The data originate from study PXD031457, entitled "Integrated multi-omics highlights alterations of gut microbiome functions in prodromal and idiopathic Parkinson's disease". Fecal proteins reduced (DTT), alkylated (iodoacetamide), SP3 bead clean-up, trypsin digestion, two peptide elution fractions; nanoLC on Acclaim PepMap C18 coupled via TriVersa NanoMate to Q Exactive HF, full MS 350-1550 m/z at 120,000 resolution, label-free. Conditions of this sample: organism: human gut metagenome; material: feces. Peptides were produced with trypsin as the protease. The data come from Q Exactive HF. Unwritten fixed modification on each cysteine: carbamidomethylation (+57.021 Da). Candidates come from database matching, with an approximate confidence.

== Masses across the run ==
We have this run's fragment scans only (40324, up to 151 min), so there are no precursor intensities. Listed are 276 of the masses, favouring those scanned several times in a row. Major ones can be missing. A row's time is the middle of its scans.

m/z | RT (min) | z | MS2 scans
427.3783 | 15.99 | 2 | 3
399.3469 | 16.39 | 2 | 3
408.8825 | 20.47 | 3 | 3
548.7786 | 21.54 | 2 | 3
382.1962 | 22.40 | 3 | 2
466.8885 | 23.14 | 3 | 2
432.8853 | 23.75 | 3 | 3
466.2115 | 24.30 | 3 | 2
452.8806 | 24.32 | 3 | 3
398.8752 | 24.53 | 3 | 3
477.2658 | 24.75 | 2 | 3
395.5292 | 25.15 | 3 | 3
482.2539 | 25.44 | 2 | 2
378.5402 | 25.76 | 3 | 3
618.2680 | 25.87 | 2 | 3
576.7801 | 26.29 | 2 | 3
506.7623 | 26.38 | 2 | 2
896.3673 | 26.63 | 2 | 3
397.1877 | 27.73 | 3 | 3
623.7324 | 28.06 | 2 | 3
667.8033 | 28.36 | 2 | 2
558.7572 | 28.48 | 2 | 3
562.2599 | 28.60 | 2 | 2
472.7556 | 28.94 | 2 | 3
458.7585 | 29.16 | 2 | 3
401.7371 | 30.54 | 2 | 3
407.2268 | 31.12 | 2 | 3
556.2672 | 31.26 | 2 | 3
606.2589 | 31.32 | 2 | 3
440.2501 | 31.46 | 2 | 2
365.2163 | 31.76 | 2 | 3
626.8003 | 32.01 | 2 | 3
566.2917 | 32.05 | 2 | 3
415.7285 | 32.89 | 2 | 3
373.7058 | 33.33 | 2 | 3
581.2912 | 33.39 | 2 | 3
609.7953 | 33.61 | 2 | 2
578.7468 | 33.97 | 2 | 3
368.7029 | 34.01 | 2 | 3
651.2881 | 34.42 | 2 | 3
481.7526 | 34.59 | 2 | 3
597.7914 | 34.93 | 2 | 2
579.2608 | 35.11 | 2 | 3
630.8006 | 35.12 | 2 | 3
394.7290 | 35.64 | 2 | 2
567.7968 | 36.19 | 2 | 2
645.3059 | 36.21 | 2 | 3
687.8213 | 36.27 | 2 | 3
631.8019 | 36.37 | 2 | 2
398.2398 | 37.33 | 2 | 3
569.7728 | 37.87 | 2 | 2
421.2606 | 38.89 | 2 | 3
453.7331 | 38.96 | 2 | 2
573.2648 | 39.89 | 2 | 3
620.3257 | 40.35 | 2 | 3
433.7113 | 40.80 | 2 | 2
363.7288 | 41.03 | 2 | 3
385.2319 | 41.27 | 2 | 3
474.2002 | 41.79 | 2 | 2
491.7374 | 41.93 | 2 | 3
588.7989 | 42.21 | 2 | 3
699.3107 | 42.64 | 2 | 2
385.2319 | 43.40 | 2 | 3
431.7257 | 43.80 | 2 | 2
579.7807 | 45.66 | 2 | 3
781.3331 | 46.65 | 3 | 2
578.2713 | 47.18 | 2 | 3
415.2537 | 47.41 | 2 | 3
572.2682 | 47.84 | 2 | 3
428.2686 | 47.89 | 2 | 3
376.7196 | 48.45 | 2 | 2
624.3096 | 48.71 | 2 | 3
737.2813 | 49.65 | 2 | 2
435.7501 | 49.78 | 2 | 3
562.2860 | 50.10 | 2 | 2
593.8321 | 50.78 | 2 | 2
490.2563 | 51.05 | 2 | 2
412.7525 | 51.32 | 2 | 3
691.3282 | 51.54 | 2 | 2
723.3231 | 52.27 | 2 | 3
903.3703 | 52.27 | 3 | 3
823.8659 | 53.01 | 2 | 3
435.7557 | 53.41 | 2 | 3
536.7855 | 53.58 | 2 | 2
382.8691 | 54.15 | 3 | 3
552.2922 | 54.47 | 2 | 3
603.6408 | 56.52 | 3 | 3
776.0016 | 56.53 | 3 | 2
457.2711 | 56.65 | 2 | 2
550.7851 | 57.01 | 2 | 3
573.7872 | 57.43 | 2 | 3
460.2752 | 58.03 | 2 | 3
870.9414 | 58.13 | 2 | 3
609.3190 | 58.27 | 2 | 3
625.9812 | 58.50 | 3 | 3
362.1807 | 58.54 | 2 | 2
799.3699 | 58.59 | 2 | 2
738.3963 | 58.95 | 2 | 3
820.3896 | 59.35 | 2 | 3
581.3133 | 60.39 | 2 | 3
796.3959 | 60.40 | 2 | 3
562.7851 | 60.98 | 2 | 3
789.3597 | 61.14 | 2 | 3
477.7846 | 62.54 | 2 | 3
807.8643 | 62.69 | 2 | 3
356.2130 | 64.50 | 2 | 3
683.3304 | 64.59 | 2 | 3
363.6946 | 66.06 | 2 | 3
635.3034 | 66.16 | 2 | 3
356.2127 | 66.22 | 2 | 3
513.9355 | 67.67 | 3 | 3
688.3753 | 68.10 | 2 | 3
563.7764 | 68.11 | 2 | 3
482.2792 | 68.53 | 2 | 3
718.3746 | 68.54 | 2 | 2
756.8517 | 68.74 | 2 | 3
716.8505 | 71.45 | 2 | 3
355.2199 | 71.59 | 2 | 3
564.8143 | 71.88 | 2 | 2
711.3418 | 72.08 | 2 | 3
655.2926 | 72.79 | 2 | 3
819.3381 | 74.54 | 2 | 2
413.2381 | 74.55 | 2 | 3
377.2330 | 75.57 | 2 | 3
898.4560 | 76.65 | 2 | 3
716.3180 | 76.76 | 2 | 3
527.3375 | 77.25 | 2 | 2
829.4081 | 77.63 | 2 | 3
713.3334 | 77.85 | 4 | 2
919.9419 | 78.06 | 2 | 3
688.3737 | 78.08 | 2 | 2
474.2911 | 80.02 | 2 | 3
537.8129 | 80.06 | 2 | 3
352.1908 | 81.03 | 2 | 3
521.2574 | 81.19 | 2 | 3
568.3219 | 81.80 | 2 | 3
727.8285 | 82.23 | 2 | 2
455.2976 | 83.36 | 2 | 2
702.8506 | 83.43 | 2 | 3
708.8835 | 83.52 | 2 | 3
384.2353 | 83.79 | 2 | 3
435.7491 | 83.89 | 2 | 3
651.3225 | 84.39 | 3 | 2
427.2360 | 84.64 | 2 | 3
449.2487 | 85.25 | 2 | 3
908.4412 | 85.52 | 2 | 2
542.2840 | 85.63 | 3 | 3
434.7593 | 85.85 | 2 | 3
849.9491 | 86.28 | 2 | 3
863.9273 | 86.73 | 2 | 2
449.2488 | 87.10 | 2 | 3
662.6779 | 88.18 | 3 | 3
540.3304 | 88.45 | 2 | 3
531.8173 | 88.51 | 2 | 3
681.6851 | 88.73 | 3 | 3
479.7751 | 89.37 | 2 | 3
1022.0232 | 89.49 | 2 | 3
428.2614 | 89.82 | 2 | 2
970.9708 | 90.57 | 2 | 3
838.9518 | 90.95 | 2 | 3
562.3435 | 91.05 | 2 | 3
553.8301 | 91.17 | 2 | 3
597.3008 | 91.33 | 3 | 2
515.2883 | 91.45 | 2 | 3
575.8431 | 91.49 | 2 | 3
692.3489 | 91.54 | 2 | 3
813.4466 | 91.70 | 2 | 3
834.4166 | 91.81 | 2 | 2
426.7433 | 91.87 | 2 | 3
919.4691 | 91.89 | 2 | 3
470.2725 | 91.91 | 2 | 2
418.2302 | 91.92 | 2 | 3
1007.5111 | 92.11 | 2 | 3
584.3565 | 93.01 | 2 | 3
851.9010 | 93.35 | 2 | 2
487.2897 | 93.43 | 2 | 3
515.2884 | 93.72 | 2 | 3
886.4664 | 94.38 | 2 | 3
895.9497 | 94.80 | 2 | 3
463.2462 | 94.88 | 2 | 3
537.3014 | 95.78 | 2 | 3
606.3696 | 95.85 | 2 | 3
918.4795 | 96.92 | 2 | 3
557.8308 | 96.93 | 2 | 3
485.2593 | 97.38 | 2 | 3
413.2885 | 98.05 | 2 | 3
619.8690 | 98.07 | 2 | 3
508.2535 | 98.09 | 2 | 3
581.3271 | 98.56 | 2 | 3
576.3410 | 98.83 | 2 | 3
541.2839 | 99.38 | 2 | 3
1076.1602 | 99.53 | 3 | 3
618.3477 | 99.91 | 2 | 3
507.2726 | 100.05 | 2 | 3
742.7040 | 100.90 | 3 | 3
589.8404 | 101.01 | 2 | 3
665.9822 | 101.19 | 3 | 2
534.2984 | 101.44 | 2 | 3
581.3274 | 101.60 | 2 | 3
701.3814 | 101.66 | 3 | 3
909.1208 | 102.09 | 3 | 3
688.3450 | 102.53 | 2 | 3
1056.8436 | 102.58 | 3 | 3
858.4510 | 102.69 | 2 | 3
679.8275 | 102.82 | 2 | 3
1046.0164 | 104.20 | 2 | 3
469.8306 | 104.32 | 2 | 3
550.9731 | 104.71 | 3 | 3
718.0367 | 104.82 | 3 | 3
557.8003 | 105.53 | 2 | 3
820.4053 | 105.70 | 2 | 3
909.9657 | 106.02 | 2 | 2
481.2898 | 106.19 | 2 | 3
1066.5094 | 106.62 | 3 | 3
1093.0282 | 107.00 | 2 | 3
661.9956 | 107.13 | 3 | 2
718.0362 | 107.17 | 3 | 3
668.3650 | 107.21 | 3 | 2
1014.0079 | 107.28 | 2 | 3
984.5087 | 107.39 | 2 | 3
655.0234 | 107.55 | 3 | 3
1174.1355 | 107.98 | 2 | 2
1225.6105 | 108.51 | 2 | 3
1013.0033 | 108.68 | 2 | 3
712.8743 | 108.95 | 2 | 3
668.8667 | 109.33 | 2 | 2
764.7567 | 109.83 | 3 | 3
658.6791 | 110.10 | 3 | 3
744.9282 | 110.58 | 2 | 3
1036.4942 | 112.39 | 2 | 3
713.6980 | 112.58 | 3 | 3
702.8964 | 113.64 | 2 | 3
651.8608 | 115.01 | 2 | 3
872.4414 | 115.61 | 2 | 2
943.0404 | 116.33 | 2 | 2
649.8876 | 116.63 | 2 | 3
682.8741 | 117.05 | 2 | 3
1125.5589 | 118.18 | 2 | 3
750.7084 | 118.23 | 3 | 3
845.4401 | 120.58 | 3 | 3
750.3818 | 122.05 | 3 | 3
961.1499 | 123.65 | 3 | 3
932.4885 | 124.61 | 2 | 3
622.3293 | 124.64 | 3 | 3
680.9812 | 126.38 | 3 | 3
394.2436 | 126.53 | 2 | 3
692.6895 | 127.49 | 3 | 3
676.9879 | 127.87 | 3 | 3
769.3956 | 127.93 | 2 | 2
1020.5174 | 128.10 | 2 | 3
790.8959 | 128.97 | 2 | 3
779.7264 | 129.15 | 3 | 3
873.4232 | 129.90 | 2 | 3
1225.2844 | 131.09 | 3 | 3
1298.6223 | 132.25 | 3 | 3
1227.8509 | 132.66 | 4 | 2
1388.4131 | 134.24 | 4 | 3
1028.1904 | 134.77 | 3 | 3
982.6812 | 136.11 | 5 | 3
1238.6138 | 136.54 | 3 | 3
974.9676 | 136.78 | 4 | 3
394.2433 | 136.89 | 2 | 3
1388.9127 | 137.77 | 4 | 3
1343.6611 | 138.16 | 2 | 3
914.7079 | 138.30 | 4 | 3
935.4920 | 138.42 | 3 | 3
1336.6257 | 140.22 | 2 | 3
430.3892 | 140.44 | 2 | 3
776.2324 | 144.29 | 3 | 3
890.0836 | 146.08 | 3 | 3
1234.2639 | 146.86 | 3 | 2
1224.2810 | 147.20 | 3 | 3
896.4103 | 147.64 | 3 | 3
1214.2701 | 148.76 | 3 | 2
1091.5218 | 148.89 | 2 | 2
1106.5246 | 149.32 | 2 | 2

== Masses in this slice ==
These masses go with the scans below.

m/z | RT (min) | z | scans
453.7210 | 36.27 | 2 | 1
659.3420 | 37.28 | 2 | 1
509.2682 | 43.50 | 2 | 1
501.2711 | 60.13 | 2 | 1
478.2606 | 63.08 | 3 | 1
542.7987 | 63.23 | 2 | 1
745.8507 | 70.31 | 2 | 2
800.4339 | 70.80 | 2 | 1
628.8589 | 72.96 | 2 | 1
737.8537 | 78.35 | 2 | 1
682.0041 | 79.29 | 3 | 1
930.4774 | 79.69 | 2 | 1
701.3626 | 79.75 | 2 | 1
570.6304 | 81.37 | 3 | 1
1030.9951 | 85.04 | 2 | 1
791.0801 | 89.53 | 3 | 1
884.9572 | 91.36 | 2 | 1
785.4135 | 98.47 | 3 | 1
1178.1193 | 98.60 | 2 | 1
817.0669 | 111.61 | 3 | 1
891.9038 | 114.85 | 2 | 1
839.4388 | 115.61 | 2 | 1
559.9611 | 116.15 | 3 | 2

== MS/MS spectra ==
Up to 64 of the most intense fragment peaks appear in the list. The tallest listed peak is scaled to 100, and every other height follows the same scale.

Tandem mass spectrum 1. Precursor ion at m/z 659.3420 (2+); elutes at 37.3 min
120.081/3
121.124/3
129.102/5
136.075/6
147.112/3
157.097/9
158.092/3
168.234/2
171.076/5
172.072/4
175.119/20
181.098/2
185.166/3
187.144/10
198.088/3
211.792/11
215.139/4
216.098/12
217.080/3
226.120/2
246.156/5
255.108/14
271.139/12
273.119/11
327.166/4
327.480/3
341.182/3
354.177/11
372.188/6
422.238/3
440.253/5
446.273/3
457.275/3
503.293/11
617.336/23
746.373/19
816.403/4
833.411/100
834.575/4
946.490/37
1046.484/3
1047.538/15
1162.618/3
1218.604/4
Suggested sequence: VGNTLSENGTVAR
Reliability: 0.99
Other possibilities: none
Ion assignments:
- 833.41: y8+
- 946.49: y9+
- 617.34: y6+
- 175.12: y1+
- 746.37: y7+
- 1047.54: y10+
- 255.11: internal GNT-H2O
- 216.10: internal NT
- 271.14: b3+
- 354.18: b4-H2O+
- 273.12: internal GNT
- 503.29: y5+
- 187.14: internal TL-CO
- 157.10: b2+
- 372.19: b4+
- 129.10: a2+
- 246.16: y2+
- 215.14: internal TL
- 1218.60: y12+
- 172.07: internal GN
- 217.08: internal SE
- 198.09: internal NT-H2O
- 446.27: y4+
- 158.09: y1-NH3+

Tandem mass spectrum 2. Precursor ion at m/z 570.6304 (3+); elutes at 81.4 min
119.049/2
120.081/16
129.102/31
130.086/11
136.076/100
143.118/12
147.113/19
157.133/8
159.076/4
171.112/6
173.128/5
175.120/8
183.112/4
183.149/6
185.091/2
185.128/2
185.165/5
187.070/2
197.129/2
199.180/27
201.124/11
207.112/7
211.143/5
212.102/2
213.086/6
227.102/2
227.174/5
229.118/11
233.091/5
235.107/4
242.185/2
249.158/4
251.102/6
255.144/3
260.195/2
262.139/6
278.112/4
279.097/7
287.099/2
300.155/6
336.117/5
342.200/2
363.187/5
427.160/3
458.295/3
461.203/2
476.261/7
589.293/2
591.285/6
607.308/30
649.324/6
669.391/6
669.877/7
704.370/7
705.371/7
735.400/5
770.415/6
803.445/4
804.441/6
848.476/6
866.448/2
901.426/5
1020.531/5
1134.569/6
Suggested sequence: ILDAYNGDLKPFTDK
Reliability: 0.99
Other possibilities: none
Ion assignments:
- 136.08: immonium Y
- 129.10: y1-H2O+
- 607.31: y5+
- 199.18: a2+
- 147.11: y1+
- 120.08: immonium F
- 130.09: y1-NH3+
- 229.12: internal LD
- 201.12: internal LD-CO
- 207.11: internal AY-CO
- 262.14: y2+
- 1134.57: y10+
- 848.48: y7+
- 649.32: y11++
- 300.16: internal LDA
- 363.19: y3+
- 227.17: b2+
- 1020.53: y9+
- 735.40: y6+
- 159.08: internal DA-CO
- 278.11: internal YN
- 235.11: internal AY
- 187.07: internal DA
- 461.20: internal PFTD
- 342.20: b3+
- 242.19: internal LK
- 287.10: internal NGD
- 589.29: y5-H2O+

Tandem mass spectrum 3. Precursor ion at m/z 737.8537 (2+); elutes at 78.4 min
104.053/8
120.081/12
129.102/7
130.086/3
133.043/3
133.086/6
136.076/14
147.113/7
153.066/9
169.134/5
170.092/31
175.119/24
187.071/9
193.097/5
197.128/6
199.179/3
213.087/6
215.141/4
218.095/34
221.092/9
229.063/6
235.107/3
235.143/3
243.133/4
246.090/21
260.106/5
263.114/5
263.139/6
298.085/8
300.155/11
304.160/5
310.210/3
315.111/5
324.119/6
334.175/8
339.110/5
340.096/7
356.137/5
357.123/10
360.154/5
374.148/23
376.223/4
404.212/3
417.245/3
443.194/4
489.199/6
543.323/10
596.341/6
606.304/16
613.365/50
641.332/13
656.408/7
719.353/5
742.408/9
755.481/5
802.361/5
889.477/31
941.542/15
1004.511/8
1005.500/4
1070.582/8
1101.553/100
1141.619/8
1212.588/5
Suggested sequence: NMQPDFEPVIER
Reliability: 0.99
Other possibilities: none
Ion assignments:
- 1101.55: y9+
- 613.37: y5+
- 218.10: a2+
- 889.48: y7+
- 175.12: y1+
- 374.15: b3+
- 246.09: b2+
- 606.30: y10-H2O++
- 120.08: immonium F
- 357.12: b3-NH3+
- 742.41: y6+
- 1004.51: y8+
- 104.05: immonium M
- 213.09: internal PD
- 596.34: y5-NH3+
- 197.13: internal PV
- 489.20: internal PDFE
- 229.06: b2-NH3+
- 304.16: y2+
- 356.14: b3-H2O+
- 360.15: internal PDF
- 1212.59: y10-NH3+
- 260.11: internal MQ
- 169.13: internal PV-CO
- 243.13: internal IE
- 1005.50: y8+ 13C
- 215.14: internal IE-CO
- 417.25: y3+
- 310.21: internal PVI

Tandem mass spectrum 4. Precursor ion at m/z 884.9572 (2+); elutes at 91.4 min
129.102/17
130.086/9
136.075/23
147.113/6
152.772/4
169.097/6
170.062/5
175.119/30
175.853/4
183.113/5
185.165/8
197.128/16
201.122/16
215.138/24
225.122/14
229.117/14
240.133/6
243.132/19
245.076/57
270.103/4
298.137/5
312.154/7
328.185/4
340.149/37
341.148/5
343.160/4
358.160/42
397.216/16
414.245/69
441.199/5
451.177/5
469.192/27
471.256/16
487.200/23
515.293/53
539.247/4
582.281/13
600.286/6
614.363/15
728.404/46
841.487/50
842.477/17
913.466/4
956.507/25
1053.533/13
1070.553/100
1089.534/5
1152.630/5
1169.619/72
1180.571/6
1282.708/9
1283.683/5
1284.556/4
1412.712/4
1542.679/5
Suggested sequence: ELDELVNDINVTPAAR
Reliability: 0.99
Other possibilities: none
Ion assignments:
- 1070.55: y10+
- 1169.62: y11+
- 414.25: y4+
- 245.08: internal DE
- 515.29: y5+
- 841.49: y8+
- 728.40: y7+
- 358.16: b3+
- 340.15: b3-H2O+
- 175.12: y1+
- 469.19: b4-H2O+
- 956.51: y9+
- 215.14: a2+
- 487.20: b4+
- 243.13: b2+
- 842.48: y8+ 13C
- 201.12: internal VT
- 397.22: y4-NH3+
- 614.36: y6+
- 225.12: b2-H2O+
- 229.12: internal LD
- 1053.53: y10-NH3+
- 582.28: b5-H2O+
- 1282.71: y12+
- 169.10: internal PA
- 600.29: b5+
- 240.13: internal PAA
- 183.11: internal VT-H2O
- 341.15: b3-H2O+ 13C
- 343.16: internal NDI

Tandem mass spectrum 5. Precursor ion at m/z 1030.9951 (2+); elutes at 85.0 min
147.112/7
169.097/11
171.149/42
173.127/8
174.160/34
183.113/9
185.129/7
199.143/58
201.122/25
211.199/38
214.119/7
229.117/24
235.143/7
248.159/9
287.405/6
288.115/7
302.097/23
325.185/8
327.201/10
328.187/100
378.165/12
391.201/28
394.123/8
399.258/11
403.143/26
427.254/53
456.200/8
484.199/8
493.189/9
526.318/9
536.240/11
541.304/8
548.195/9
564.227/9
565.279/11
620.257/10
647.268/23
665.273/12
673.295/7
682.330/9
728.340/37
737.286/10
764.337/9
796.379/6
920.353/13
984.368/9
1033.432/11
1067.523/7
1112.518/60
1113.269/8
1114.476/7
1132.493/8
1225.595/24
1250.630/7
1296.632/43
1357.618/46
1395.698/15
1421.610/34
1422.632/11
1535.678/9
Suggested sequence: VVEVVNPGAVLSCCGEPM(+15.99)K
Reliability: 0.90
Other possibilities: VVEVVNPGAVLSCCGEP(+15.99)MK, probability 0.05
The fragments leave the site open.
Ion assignments (top candidate):
- 328.19: b3+
- 199.14: b2+
- 427.25: b4+
- 1357.62: y13-CH4SO+
- 171.15: a2+
- 1421.61: y13+
- 391.20: y3+
- 920.35: y8-CH4SO+
- 1033.43: y9-CH4SO+
- 399.26: a4+
- 1422.63: y13+ 13C
- 327.20: y3-CH4SO+
- 737.29: y6+
- 1535.68: y14+
- 526.32: b5+
- 984.37: y8+
- 325.19: internal PGAV
- 673.30: y6-CH4SO+
- 147.11: y1+

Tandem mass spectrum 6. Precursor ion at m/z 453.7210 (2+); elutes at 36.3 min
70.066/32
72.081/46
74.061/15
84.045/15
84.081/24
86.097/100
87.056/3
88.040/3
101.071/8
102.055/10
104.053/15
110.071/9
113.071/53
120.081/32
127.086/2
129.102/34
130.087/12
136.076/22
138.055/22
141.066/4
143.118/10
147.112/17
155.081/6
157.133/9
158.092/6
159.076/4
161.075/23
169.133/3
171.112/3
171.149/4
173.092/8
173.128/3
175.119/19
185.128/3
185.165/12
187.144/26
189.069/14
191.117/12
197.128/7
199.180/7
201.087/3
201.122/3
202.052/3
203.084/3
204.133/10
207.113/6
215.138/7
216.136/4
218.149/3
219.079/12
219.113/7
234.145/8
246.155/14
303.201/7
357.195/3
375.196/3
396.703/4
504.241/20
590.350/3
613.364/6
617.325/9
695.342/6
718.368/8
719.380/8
Suggested sequence: GMTIEEAR
Reliability: 0.99
Other possibilities: none
Ion assignments:
- 86.10: immonium L/I
- 161.08: a2+
- 504.24: y4+
- 175.12: y1+
- 74.06: immonium T
- 84.05: immonium E-H2O
- 104.05: immonium M
- 246.16: y2+
- 189.07: b2+
- 102.06: immonium E
- 617.33: y5+
- 718.37: y6+
- 158.09: y1-NH3+
- 375.20: y3+

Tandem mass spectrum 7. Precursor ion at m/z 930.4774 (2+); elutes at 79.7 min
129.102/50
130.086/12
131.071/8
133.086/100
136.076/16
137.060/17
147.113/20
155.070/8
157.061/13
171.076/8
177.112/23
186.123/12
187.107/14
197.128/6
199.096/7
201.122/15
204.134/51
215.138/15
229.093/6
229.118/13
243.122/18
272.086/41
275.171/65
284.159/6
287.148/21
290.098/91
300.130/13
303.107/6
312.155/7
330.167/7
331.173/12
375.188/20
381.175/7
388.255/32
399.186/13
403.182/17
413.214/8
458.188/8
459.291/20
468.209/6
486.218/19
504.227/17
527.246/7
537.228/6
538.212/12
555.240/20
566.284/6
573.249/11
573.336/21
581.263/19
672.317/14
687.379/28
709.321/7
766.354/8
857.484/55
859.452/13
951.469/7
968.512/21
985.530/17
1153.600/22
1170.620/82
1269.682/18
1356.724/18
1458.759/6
Suggested sequence: SSDLTSVGQQGLNNALAGK
Reliability: 0.99
Other possibilities: none
Ion assignments:
- 290.10: b3+
- 1170.62: y12+
- 275.17: y3+
- 857.48: y9+
- 204.13: y2+
- 129.10: y1-H2O+
- 272.09: b3-H2O+
- 388.26: y4+
- 687.38: y7+
- 1153.60: y12-NH3+
- 968.51: y10-NH3+
- 573.34: y6+
- 147.11: y1+
- 459.29: y5+
- 375.19: a4+
- 486.22: b5-H2O+
- 1269.68: y13+
- 1356.72: y14+
- 403.18: b4+
- 504.23: b5+
- 985.53: y10+
- 201.12: internal DL-CO
- 215.14: internal LT
- 672.32: b7-H2O+
- 187.11: y2-NH3+
- 229.12: internal DL
- 300.13: internal NNA
- 157.06: b2-H2O+
- 186.12: y2-H2O+
- 130.09: y1-NH3+
- 573.25: b6-H2O+
- 413.21: internal VGQQ
- 330.17: internal DLT
- 312.16: internal DLT-H2O
- 229.09: internal NN
- 197.13: internal LT-H2O

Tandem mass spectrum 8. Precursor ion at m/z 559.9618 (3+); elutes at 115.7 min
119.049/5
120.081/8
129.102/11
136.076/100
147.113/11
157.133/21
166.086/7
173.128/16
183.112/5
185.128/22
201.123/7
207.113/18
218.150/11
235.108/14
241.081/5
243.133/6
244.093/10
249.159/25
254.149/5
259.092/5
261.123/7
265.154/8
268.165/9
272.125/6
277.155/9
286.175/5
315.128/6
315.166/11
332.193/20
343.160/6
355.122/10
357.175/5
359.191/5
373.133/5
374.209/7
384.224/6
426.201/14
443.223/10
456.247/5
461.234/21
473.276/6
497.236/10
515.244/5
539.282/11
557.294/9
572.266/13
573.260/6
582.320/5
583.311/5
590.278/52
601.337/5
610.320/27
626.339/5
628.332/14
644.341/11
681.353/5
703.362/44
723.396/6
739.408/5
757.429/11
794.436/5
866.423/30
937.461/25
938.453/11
Suggested sequence: IATVGDAIAYIEENAK
Reliability: 0.99
Other possibilities: none
Ion assignments:
- 136.08: immonium Y
- 590.28: y5+
- 703.36: y6+
- 866.42: y7+
- 610.32: b7-H2O+
- 937.46: y8+
- 249.16: internal YI-CO
- 185.13: b2+
- 461.23: y4+
- 157.13: a2+
- 332.19: y3+
- 207.11: internal AY-CO
- 628.33: b7+
- 235.11: internal AY
- 572.27: y5-H2O+
- 129.10: y1-H2O+
- 539.28: b6-H2O+
- 147.11: y1+
- 315.17: y3-NH3+
- 938.45: y8+ 13C
- 218.15: y2+
- 355.12: internal EEN-H2O
- 443.22: y4-H2O+
- 244.09: internal EN
- 557.29: b6+
- 268.17: b3-H2O+
- 277.16: internal YI
- 201.12: y2-NH3+
- 243.13: internal IE
- 343.16: internal VGDA
- 272.13: internal VGD
- 315.13: internal ENA
- 723.40: b8-H2O+
- 573.26: y5-H2O+ 13C
- 241.08: internal EE-H2O
- 357.18: internal GDAI
- 373.13: internal EEN
- 794.44: b9-H2O+
- 259.09: internal EE
- 286.18: b3+

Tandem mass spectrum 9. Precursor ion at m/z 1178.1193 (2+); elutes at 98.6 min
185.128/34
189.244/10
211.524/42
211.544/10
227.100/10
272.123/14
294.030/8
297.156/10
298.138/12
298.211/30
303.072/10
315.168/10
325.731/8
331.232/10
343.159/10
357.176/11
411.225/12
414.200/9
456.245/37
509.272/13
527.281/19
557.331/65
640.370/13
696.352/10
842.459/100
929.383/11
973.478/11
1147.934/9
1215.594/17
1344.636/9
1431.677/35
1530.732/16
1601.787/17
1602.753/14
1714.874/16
Suggested sequence: ALIAN(+0.98)GVIAVSEGANMPSTPEAIK isolated at M+1
Reliability: 0.90
Other possibilities: none
Ion assignments:
- 842.46: y8+
- 557.33: y5+
- 1431.68: y14+
- 185.13: b2+
- 298.21: b3+
- 1215.59: y12+
- 1601.79: y16+
- 1530.73: y15+
- 1714.87: y17+
- 272.12: internal N(+0.98)GV
- 640.37: b7+
- 298.14: internal PEA
- 411.23: internal PEAI
- 357.18: internal IAN(+0.98)G
- 973.48: y9+
- 331.23: y3+
- 343.16: internal AN(+0.98)GV
- 227.10: internal PE
- 1344.64: y13+

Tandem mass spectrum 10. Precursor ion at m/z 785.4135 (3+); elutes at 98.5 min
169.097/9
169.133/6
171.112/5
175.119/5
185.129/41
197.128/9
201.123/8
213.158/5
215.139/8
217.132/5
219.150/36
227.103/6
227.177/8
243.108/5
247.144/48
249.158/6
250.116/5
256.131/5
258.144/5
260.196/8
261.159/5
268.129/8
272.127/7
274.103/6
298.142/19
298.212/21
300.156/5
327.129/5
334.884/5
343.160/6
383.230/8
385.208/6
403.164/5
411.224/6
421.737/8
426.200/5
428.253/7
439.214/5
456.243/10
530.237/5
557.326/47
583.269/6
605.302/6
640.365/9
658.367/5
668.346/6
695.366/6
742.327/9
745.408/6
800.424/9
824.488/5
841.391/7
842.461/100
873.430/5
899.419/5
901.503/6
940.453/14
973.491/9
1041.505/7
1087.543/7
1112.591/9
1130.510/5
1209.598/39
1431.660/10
Suggested sequence: ALIAN(+0.98)GVIAVSEGANMPSTPEAIK
Reliability: 0.95
Other possibilities: none
Ion assignments:
- 842.46: y8+
- 557.33: y5+
- 185.13: b2+
- 298.21: b3+
- 298.14: internal PEA
- 1431.66: y14+
- 973.49: y9+
- 640.37: b7+
- 260.20: y2+
- 421.74: y8++
- 1087.54: y10+
- 272.13: internal N(+0.98)GV
- 745.41: y7+
- 274.10: internal SEG
- 385.21: internal N(+0.98)GVI
- 343.16: internal AN(+0.98)GV
- 583.27: internal PSTPEA
- 411.22: internal PEAI
- 300.16: internal IAN(+0.98)
- 658.37: y6+
- 243.11: internal GAN
- 824.49: b9+
- 258.14: internal AVS

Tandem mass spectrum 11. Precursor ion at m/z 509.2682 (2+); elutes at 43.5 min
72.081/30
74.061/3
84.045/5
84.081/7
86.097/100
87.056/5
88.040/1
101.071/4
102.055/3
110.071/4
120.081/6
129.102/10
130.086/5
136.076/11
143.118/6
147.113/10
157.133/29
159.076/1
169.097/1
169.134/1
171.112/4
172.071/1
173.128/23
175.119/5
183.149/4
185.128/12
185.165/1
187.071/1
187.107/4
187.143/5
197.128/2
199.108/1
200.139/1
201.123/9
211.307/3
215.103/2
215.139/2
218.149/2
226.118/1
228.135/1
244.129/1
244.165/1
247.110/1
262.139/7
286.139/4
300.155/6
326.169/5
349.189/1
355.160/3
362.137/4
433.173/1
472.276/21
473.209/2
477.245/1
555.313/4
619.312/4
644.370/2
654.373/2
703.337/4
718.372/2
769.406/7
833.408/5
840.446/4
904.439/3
Suggested sequence: LADVM(+15.99)PIDK
Reliability: 0.99
Other possibilities: none
Ion assignments:
- 86.10: immonium L/I
- 72.08: immonium V
- 157.13: a2+
- 472.28: y4+
- 185.13: b2+
- 147.11: y1+
- 129.10: y1-H2O+
- 262.14: y2+
- 84.08: immonium K-NH3
- 769.41: y7-CH4SO+
- 300.16: b3+
- 833.41: y7+
- 130.09: y1-NH3+
- 326.17: internal PID
- 362.14: internal DVM(+15.99)
- 840.45: y8-CH4SO+
- 619.31: y5+
- 555.31: y5-CH4SO+
- 187.11: internal DV-CO
- 286.14: internal ADV
- 904.44: y8+
- 654.37: y6-CH4SO+
- 215.10: internal DV
- 473.21: internal M(+15.99)PID
- 433.17: internal ADVM(+15.99)
- 159.08: internal AD-CO
- 88.04: immonium D
- 244.13: y2-H2O+
- 247.11: internal VM(+15.99)
- 187.07: internal AD

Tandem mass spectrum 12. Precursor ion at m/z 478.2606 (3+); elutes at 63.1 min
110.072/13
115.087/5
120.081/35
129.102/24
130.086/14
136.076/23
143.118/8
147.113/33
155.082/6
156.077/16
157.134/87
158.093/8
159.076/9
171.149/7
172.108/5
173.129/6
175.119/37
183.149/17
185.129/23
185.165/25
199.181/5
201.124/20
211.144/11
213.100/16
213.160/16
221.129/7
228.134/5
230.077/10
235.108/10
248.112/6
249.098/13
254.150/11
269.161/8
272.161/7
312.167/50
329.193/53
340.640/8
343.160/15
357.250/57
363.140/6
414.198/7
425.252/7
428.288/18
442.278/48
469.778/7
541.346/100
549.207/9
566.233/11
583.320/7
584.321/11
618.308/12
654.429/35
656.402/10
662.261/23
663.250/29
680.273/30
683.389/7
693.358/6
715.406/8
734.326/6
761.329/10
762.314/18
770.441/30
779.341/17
Suggested sequence: QHNDANVLVLPGR
Reliability: 0.75
Other possibilities: QHNDANVIVLPGR, probability 0.25
The I/L forms fit the peaks equally well.
Ion assignments (top candidate):
- 541.35: y5+
- 329.19: y3+
- 312.17: y3-NH3+
- 442.28: y4+
- 175.12: y1+
- 654.43: y6+
- 680.27: b6+
- 663.25: b6-NH3+
- 185.17: internal VL-CO
- 662.26: b6-H2O+
- 762.31: b7-NH3+
- 779.34: b7+
- 183.15: internal LP-CO
- 213.16: internal VL
- 110.07: immonium H
- 249.10: b2-NH3+
- 584.32: y11++
- 566.23: b5+
- 211.14: internal LP
- 761.33: b7-H2O+
- 230.08: internal ND
- 549.21: b5-NH3+
- 158.09: y1-NH3+
- 340.64: b6++
- 425.25: y4-NH3+
- 248.11: b2-H2O+
- 363.14: b3-NH3+
- 155.08: internal PG

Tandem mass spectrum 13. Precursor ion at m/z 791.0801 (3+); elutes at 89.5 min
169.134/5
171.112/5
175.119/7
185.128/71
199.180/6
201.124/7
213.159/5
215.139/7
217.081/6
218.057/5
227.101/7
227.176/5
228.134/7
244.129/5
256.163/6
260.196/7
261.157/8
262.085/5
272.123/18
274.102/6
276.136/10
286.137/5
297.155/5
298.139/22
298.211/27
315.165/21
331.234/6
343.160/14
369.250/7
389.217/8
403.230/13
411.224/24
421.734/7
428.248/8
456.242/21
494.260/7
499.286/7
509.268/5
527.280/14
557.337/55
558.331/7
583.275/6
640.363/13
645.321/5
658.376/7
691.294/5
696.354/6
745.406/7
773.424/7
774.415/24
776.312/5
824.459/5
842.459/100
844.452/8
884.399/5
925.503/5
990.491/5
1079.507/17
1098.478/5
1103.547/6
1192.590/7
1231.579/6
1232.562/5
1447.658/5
Suggested sequence: ALIAN(+0.98)GVIAVSEGANM(+15.99)PSTPEAIK isolated at M+1
Reliability: 0.90
Other possibilities: none
Ion assignments:
- 842.46: y8+
- 185.13: b2+
- 557.34: y5+
- 298.21: b3+
- 411.22: internal PEAI
- 298.14: internal PEA
- 272.12: internal N(+0.98)GV
- 343.16: internal AN(+0.98)GV
- 640.36: b7+
- 260.20: y2+
- 227.10: internal PE
- 745.41: y7+
- 421.73: y8++
- 558.33: y5+ 13C
- 369.25: b4+
- 658.38: y6+
- 1231.58: y12+
- 1103.55: y10+
- 274.10: internal SEG
- 583.28: internal PSTPEA
- 217.08: internal SE
- 199.18: internal LI-CO
- 331.23: y3+
- 213.16: internal VI
- 286.14: internal PST
- 171.11: internal AV
- 227.18: internal LI
- 1447.66: y14+
- 925.50: y9-CH4SO+
- 262.09: internal NM(+15.99)

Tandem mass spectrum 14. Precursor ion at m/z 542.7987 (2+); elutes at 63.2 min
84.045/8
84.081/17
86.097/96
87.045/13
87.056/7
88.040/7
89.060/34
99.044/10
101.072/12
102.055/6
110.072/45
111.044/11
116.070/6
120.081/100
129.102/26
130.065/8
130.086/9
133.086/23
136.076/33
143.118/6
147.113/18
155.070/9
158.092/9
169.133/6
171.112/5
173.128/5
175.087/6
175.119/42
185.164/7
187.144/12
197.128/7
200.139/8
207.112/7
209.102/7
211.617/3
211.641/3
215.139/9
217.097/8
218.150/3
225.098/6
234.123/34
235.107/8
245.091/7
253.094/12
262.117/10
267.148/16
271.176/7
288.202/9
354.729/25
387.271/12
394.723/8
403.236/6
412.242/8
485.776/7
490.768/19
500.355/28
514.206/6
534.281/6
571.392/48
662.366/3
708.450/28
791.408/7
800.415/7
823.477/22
Suggested sequence: NFDHALVLR
Reliability: 0.99
Other possibilities: none
Ion assignments:
- 120.08: immonium F
- 86.10: immonium L/I
- 571.39: y5+
- 110.07: immonium H
- 175.12: y1+
- 234.12: a2+
- 500.36: y4+
- 708.45: y6+
- 354.73: y6++
- 823.48: y7+
- 387.27: y3+
- 253.09: internal DH
- 262.12: b2+
- 158.09: y1-NH3+
- 288.20: y2+
- 412.24: y7++
- 271.18: y2-NH3+
- 485.78: y8++
- 88.04: immonium D
- 245.09: b2-NH3+
- 87.06: a1+
- 209.10: internal HA
- 514.21: b4+
- 403.24: y7-H2O++
- 225.10: internal DH-CO
- 534.28: precursor-NH3++

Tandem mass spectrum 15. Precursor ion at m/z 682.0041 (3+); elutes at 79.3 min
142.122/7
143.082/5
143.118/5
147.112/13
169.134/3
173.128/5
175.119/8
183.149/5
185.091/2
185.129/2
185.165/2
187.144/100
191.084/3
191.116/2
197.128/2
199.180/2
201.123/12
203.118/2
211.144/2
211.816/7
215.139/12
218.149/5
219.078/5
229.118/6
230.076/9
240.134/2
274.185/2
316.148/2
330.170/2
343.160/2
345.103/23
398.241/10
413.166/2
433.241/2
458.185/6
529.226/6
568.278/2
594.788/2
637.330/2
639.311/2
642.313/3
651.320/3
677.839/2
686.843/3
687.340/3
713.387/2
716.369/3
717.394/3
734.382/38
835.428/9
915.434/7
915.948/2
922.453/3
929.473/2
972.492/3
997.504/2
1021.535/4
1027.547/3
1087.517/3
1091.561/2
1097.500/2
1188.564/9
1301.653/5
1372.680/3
Suggested sequence: TIDNDLALTDHTPGFGSAAK
Reliability: 0.99
Other possibilities: none
Ion assignments:
- 187.14: a2+
- 734.38: y8+
- 345.10: internal DND
- 147.11: y1+
- 215.14: b2+
- 201.12: y2-NH3+
- 835.43: y9+
- 1188.56: y12+
- 230.08: internal DN
- 915.43: y18++
- 458.19: internal IDND
- 229.12: internal ID
- 218.15: y2+
- 143.08: internal AA
- 1301.65: y13+
- 716.37: y8-H2O+
- 972.49: y10+
- 687.34: y14++ 13C
- 1087.52: y11+
- 1372.68: y14+
- 642.31: y13-H2O++
- 651.32: y13++
- 686.84: y14++
- 343.16: internal IDN
- 185.13: internal LA
- 637.33: y7+
- 915.95: y18++ 13C
- 594.79: y12++
- 433.24: y5+
- 677.84: y14-H2O++
- 330.17: b3+
- 197.13: b2-H2O+

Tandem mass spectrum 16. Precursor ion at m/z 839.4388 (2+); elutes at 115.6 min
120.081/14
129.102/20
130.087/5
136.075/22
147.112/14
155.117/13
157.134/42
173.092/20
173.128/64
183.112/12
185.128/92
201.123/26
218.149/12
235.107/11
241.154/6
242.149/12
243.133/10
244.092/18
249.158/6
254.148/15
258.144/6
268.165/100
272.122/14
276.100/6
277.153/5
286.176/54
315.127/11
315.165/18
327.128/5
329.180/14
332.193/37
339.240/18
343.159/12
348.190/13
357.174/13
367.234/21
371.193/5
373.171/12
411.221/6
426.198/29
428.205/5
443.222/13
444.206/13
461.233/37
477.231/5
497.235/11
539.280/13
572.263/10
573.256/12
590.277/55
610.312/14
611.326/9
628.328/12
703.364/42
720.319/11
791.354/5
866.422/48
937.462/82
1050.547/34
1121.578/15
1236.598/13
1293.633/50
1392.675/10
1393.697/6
Same neutral mass as scan 8, at another charge and at about the same time. Shared peaks include that scan's y1+, y2+, y3+, y4+, y5+, y6+, y7+ and y8+.
Suggested sequence: IATVGDAIAYIEENAK
Reliability: 0.99
Other possibilities: none
Ion assignments:
- 268.17: b3-H2O+
- 185.13: b2+
- 937.46: y8+
- 590.28: y5+
- 286.18: b3+
- 1293.63: y12+
- 866.42: y7+
- 157.13: a2+
- 703.36: y6+
- 332.19: y3+
- 461.23: y4+
- 1050.55: y9+
- 201.12: y2-NH3+
- 136.08: immonium Y
- 367.23: b4-H2O+
- 173.09: internal AT
- 129.10: y1-H2O+
- 315.17: y3-NH3+
- 244.09: internal EN
- 1121.58: y10+
- 147.11: y1+
- 329.18: internal ATVG
- 610.31: b7-H2O+
- 272.12: internal VGD
- 1236.60: y11+
- 443.22: y4-H2O+
- 348.19: internal IAY
- 539.28: b6-H2O+
- 444.21: y4-NH3+
- 357.17: internal GDAI
- 573.26: y5-NH3+
- 628.33: b7+
- 343.16: internal VGDA
- 218.15: y2+
- 373.17: internal TVGD
- 315.13: internal ENA
- 235.11: internal AY
- 243.13: internal IE
- 572.26: y5-H2O+
- 611.33: b7-H2O+ 13C
- 258.14: internal TVG
- 249.16: internal YI-CO
- 277.15: internal YI
- 477.23: internal AYIE
- 130.09: y1-NH3+
- 371.19: internal DAIA

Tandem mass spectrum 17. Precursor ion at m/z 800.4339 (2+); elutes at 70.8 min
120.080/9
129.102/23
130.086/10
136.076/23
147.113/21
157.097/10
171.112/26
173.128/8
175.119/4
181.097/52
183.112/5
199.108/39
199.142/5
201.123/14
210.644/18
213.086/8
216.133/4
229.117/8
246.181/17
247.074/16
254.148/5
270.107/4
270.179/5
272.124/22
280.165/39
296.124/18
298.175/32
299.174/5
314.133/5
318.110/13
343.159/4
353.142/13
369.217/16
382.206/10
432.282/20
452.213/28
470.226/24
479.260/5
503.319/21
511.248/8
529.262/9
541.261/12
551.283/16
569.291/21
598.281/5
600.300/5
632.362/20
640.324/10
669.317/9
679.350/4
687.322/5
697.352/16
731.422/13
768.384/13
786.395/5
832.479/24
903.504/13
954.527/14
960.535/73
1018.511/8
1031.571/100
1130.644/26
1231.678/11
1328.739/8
Suggested sequence: VGDPTVAGATVEASVVK
Reliability: 0.99
Other possibilities: none
Ion assignments:
- 1031.57: y11+
- 960.54: y10+
- 181.10: internal PT-H2O
- 280.17: internal PTV-H2O
- 199.11: internal PT
- 298.18: internal PTV
- 452.21: b5-H2O+
- 171.11: internal VA
- 1130.64: y12+
- 470.23: b5+
- 832.48: y8+
- 129.10: a2+
- 272.12: b3+
- 147.11: y1+
- 569.29: b6+
- 503.32: y5+
- 432.28: y4+
- 632.36: y6+
- 296.12: internal DPT-H2O
- 246.18: y2+
- 369.22: internal PTVA
- 697.35: b8+
- 551.28: b6-H2O+
- 201.12: internal TV
- 903.50: y9+
- 768.38: b9+
- 731.42: y7+
- 1231.68: y13+
- 157.10: b2+
- 130.09: y1-NH3+
- 640.32: b7+
- 173.13: internal TV-CO
- 229.12: internal VE
- 1328.74: y14+
- 213.09: internal DP
- 299.17: internal VAGA
- 183.11: internal TV-H2O
- 199.14: internal VV
- 314.13: internal DPT
- 679.35: b8-H2O+
- 270.11: internal GDP

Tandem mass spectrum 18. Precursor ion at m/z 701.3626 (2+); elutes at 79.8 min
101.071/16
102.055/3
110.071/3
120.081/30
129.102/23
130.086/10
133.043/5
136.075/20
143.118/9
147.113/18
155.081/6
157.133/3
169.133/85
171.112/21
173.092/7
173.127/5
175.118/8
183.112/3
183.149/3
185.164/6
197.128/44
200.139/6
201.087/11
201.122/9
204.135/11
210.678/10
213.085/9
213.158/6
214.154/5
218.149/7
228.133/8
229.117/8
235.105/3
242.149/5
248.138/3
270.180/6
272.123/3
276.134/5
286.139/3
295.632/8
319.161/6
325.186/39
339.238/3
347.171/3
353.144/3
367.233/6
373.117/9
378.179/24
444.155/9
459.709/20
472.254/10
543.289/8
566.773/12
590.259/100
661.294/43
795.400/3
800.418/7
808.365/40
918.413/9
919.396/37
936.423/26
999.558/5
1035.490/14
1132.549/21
Suggested sequence: LGVPVQFAPDCAK
Reliability: 0.99
Other possibilities: none
Ion assignments:
- 590.26: y5+
- 169.13: internal VP-CO
- 197.13: internal VP
- 661.29: y6+
- 808.37: y7+
- 325.19: internal PVQ
- 919.40: y8-NH3+
- 120.08: immonium F
- 936.42: y8+
- 378.18: y3+
- 129.10: y1-H2O+
- 1132.55: y10+
- 171.11: b2+
- 459.71: y8-H2O++
- 147.11: y1+
- 101.07: immonium Q
- 1035.49: y9+
- 566.77: y10++
- 472.25: internal PVQF
- 130.09: y1-NH3+
- 213.09: internal PD
- 143.12: a2+
- 444.16: internal APDC
- 918.41: y8-H2O+
- 373.12: internal PDC
- 201.12: y2-NH3+
- 228.13: internal VQ
- 543.29: internal PVQFA
- 218.15: y2+
- 200.14: y2-H2O+
- 270.18: b3+
- 367.23: b4+
- 133.04: immonium C(cam)
- 276.13: internal QF
- 339.24: a4+
- 347.17: internal QFA
- 248.14: internal QF-CO

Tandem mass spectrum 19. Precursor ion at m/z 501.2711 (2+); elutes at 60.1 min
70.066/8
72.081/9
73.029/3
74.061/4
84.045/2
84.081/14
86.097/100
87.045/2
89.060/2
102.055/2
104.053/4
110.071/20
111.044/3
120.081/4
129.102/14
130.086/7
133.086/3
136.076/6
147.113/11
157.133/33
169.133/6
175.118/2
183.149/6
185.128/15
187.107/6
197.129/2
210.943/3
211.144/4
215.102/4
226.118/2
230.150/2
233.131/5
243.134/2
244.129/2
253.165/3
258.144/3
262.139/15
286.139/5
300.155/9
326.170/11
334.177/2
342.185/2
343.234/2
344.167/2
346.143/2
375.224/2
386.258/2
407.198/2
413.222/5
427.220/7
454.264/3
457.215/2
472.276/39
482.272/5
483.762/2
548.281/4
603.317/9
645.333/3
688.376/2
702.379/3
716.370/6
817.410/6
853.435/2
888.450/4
Relative to scan 11, this peptide measures about 15.99 Da lighter. Shared peaks include that scan's b2+, b3+, y1+, y2+ and y4+. Moved by the same mass: that scan's y5+ to 603.32, y7+ to 817.41, y8+ to 888.45.
Suggested sequence: LADVMPIDK
Reliability: 0.99
Other possibilities: none
Ion assignments:
- 86.10: immonium L/I
- 472.28: y4+
- 157.13: a2+
- 185.13: b2+
- 262.14: y2+
- 84.08: immonium K-NH3
- 129.10: y1-H2O+
- 326.17: internal PID
- 147.11: y1+
- 300.16: b3+
- 72.08: immonium V
- 603.32: y5+
- 70.07: immonium P
- 130.09: y1-NH3+
- 187.11: internal DV-CO
- 817.41: y7+
- 183.15: internal PI-CO
- 286.14: internal ADV
- 215.10: internal DV
- 211.14: internal PI
- 104.05: immonium M
- 888.45: y8+
- 454.26: y4-H2O+
- 702.38: y6+
- 342.19: internal MPI
- 346.14: internal DVM
- 375.22: y3+
- 457.22: internal MPID
- 244.13: y2-H2O+

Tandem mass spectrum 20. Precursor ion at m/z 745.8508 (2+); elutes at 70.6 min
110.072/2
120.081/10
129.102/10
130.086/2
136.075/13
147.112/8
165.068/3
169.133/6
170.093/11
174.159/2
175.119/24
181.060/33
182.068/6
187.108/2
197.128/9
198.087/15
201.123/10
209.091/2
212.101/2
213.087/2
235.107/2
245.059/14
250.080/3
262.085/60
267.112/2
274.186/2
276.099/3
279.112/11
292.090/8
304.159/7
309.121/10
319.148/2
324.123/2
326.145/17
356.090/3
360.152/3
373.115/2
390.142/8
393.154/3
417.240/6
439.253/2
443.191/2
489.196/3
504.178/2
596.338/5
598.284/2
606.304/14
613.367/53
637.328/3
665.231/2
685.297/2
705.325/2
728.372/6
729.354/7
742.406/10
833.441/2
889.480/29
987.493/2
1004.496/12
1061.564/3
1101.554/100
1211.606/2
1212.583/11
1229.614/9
Against scan 3, the neutral mass is about 15.99 Da heavier. The peaks in common include that scan's y1+, y2+, y3+, y5+, y6+, y7+, y8+ and y9+. Moved by the same mass: that scan's b2+ to 262.09, b3+ to 390.14.
Suggested sequence: NM(+15.99)QPDFEPVIER
Reliability: 0.99
Other possibilities: none
Ion assignments:
- 1101.55: y9+
- 262.09: b2+
- 613.37: y5+
- 889.48: y7+
- 175.12: y1+
- 326.15: b3-CH4SO+
- 198.09: b2-CH4SO+
- 606.30: y10-H2O++
- 245.06: b2-NH3+
- 1004.50: y8+
- 1212.58: y10-NH3+
- 120.08: immonium F
- 742.41: y6+
- 197.13: internal PV
- 1229.61: y10+
- 390.14: b3+
- 304.16: y2+
- 417.24: y3+
- 169.13: internal PV-CO
- 596.34: y5-NH3+
- 276.10: internal M(+15.99)Q
- 360.15: internal PDF
- 489.20: internal PDFE
- 373.12: b3-NH3+
- 439.25: internal EPVI
- 213.09: internal PD
- 1211.61: y10-H2O+
- 685.30: b6-CH4SO+

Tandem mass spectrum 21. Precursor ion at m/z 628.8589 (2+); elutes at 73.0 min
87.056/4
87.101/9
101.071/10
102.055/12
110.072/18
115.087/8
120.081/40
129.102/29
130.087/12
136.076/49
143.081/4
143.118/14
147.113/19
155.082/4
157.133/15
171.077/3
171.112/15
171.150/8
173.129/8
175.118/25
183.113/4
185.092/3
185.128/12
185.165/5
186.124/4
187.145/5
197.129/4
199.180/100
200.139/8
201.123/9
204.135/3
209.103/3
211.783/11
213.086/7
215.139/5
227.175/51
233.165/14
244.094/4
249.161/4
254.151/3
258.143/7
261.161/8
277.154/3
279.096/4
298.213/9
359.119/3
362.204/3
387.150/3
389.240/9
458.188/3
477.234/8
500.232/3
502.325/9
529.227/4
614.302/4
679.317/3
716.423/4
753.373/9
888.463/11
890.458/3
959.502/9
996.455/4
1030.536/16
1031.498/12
Suggested sequence: ILAAGDDVILEK
Reliability: 0.99
Other possibilities: none
Ion assignments:
- 199.18: a2+
- 227.18: b2+
- 129.10: y1-H2O+
- 147.11: y1+
- 1030.54: y10+
- 102.06: immonium E
- 130.09: y1-NH3+
- 888.46: y8+
- 298.21: b3+
- 502.33: y4+
- 389.24: y3+
- 959.50: y9+
- 258.14: y2-H2O+
- 244.09: internal AGD
- 716.42: y6+
- 387.15: internal GDDV
- 359.12: internal AGDD

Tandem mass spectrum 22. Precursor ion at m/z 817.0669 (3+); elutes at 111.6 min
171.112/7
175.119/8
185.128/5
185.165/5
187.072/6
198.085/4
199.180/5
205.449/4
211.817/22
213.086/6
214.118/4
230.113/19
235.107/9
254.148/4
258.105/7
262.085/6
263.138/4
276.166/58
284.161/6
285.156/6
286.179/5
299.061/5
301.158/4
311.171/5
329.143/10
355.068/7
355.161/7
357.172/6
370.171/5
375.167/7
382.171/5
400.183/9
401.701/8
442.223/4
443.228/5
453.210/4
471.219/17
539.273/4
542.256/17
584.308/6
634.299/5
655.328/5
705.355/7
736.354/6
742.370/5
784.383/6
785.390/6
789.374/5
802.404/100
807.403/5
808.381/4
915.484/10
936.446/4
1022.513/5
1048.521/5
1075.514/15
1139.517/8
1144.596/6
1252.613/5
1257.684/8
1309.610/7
Suggested sequence: AADAAAAIGEGLQSFCIPGSVADTR isolated at M+1
Reliability: 0.99
Other possibilities: none
Ion assignments:
- 802.40: y8+
- 276.17: y2+
- 230.11: a3+
- 542.26: b7+
- 471.22: b6+
- 1075.51: y10+
- 915.48: y9+
- 329.14: b4+
- 235.11: internal SF
- 400.18: b5+
- 175.12: y1+
- 401.70: y8++
- 258.11: b3+
- 705.36: y7+
- 1309.61: y12+
- 171.11: internal IG
- 285.16: internal AAAA
- 785.39: y8-NH3+
- 784.38: y8-H2O+
- 357.17: internal IGEG
- 187.07: internal AD
- 655.33: b8+
- 382.17: b5-H2O+
- 185.13: internal AI
- 443.23: a6+
- 214.12: internal AAA
- 453.21: b6-H2O+

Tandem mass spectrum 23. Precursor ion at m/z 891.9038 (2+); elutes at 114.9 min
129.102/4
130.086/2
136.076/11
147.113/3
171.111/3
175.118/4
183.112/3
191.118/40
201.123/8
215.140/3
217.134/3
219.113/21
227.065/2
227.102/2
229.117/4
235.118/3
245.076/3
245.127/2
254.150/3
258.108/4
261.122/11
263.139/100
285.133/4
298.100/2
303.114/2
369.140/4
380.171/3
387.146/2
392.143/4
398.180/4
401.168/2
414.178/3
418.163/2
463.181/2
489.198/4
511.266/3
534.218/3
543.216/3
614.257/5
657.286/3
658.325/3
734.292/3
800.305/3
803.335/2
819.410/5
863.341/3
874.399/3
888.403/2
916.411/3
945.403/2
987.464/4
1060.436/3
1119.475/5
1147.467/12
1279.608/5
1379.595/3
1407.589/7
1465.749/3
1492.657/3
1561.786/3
Suggested sequence: AFEDAAEEFHPYIPF
Reliability: 0.99
Other possibilities: none
Ion assignments:
- 263.14: y2+
- 191.12: a2+
- 219.11: b2+
- 1147.47: b10+
- 261.12: internal PY
- 136.08: immonium Y
- 1407.59: b12+
- 1119.48: a10+
- 398.18: internal HPY
- 285.13: internal FH
- 392.14: internal FED
- 258.11: internal DAA
- 235.12: internal HP
- 543.22: internal EEFH
- 245.08: internal ED
- 1379.60: a12+
- 414.18: internal EFH
- 511.27: internal HPYI
- 534.22: b5+
- 863.34: b8+
- 734.29: b7+
- 245.13: y2-H2O+
- 387.15: internal EDAA
- 227.07: internal ED-H2O
- 463.18: b4+
- 401.17: internal AAEE

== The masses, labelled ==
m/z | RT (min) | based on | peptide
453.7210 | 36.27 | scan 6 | GMTIEEAR
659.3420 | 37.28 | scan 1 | VGNTLSENGTVAR
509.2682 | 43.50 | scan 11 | LADVM(+15.99)PIDK
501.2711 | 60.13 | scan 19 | LADVMPIDK
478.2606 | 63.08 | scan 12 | QHNDANVLVLPGR (I or L uncertain)
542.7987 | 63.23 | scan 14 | NFDHALVLR
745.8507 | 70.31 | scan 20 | NM(+15.99)QPDFEPVIER
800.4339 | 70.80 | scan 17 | VGDPTVAGATVEASVVK
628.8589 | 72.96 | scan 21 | ILAAGDDVILEK
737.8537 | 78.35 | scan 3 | NMQPDFEPVIER
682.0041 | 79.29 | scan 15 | TIDNDLALTDHTPGFGSAAK
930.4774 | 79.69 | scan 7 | SSDLTSVGQQGLNNALAGK
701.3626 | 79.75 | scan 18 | LGVPVQFAPDCAK
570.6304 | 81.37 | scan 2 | ILDAYNGDLKPFTDK
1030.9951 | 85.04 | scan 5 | VVEVVNPGAVLSCCGEPM(+15.99)K (site uncertain)
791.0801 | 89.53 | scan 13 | ALIAN(+0.98)GVIAVSEGANM(+15.99)PSTPEAIK isolated at M+1
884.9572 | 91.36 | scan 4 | ELDELVNDINVTPAAR
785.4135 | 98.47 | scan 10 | ALIAN(+0.98)GVIAVSEGANMPSTPEAIK
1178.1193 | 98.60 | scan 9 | ALIAN(+0.98)GVIAVSEGANMPSTPEAIK isolated at M+1
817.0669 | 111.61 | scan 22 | AADAAAAIGEGLQSFCIPGSVADTR isolated at M+1
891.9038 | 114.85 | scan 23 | AFEDAAEEFHPYIPF
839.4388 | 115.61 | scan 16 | IATVGDAIAYIEENAK
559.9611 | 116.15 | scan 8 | IATVGDAIAYIEENAK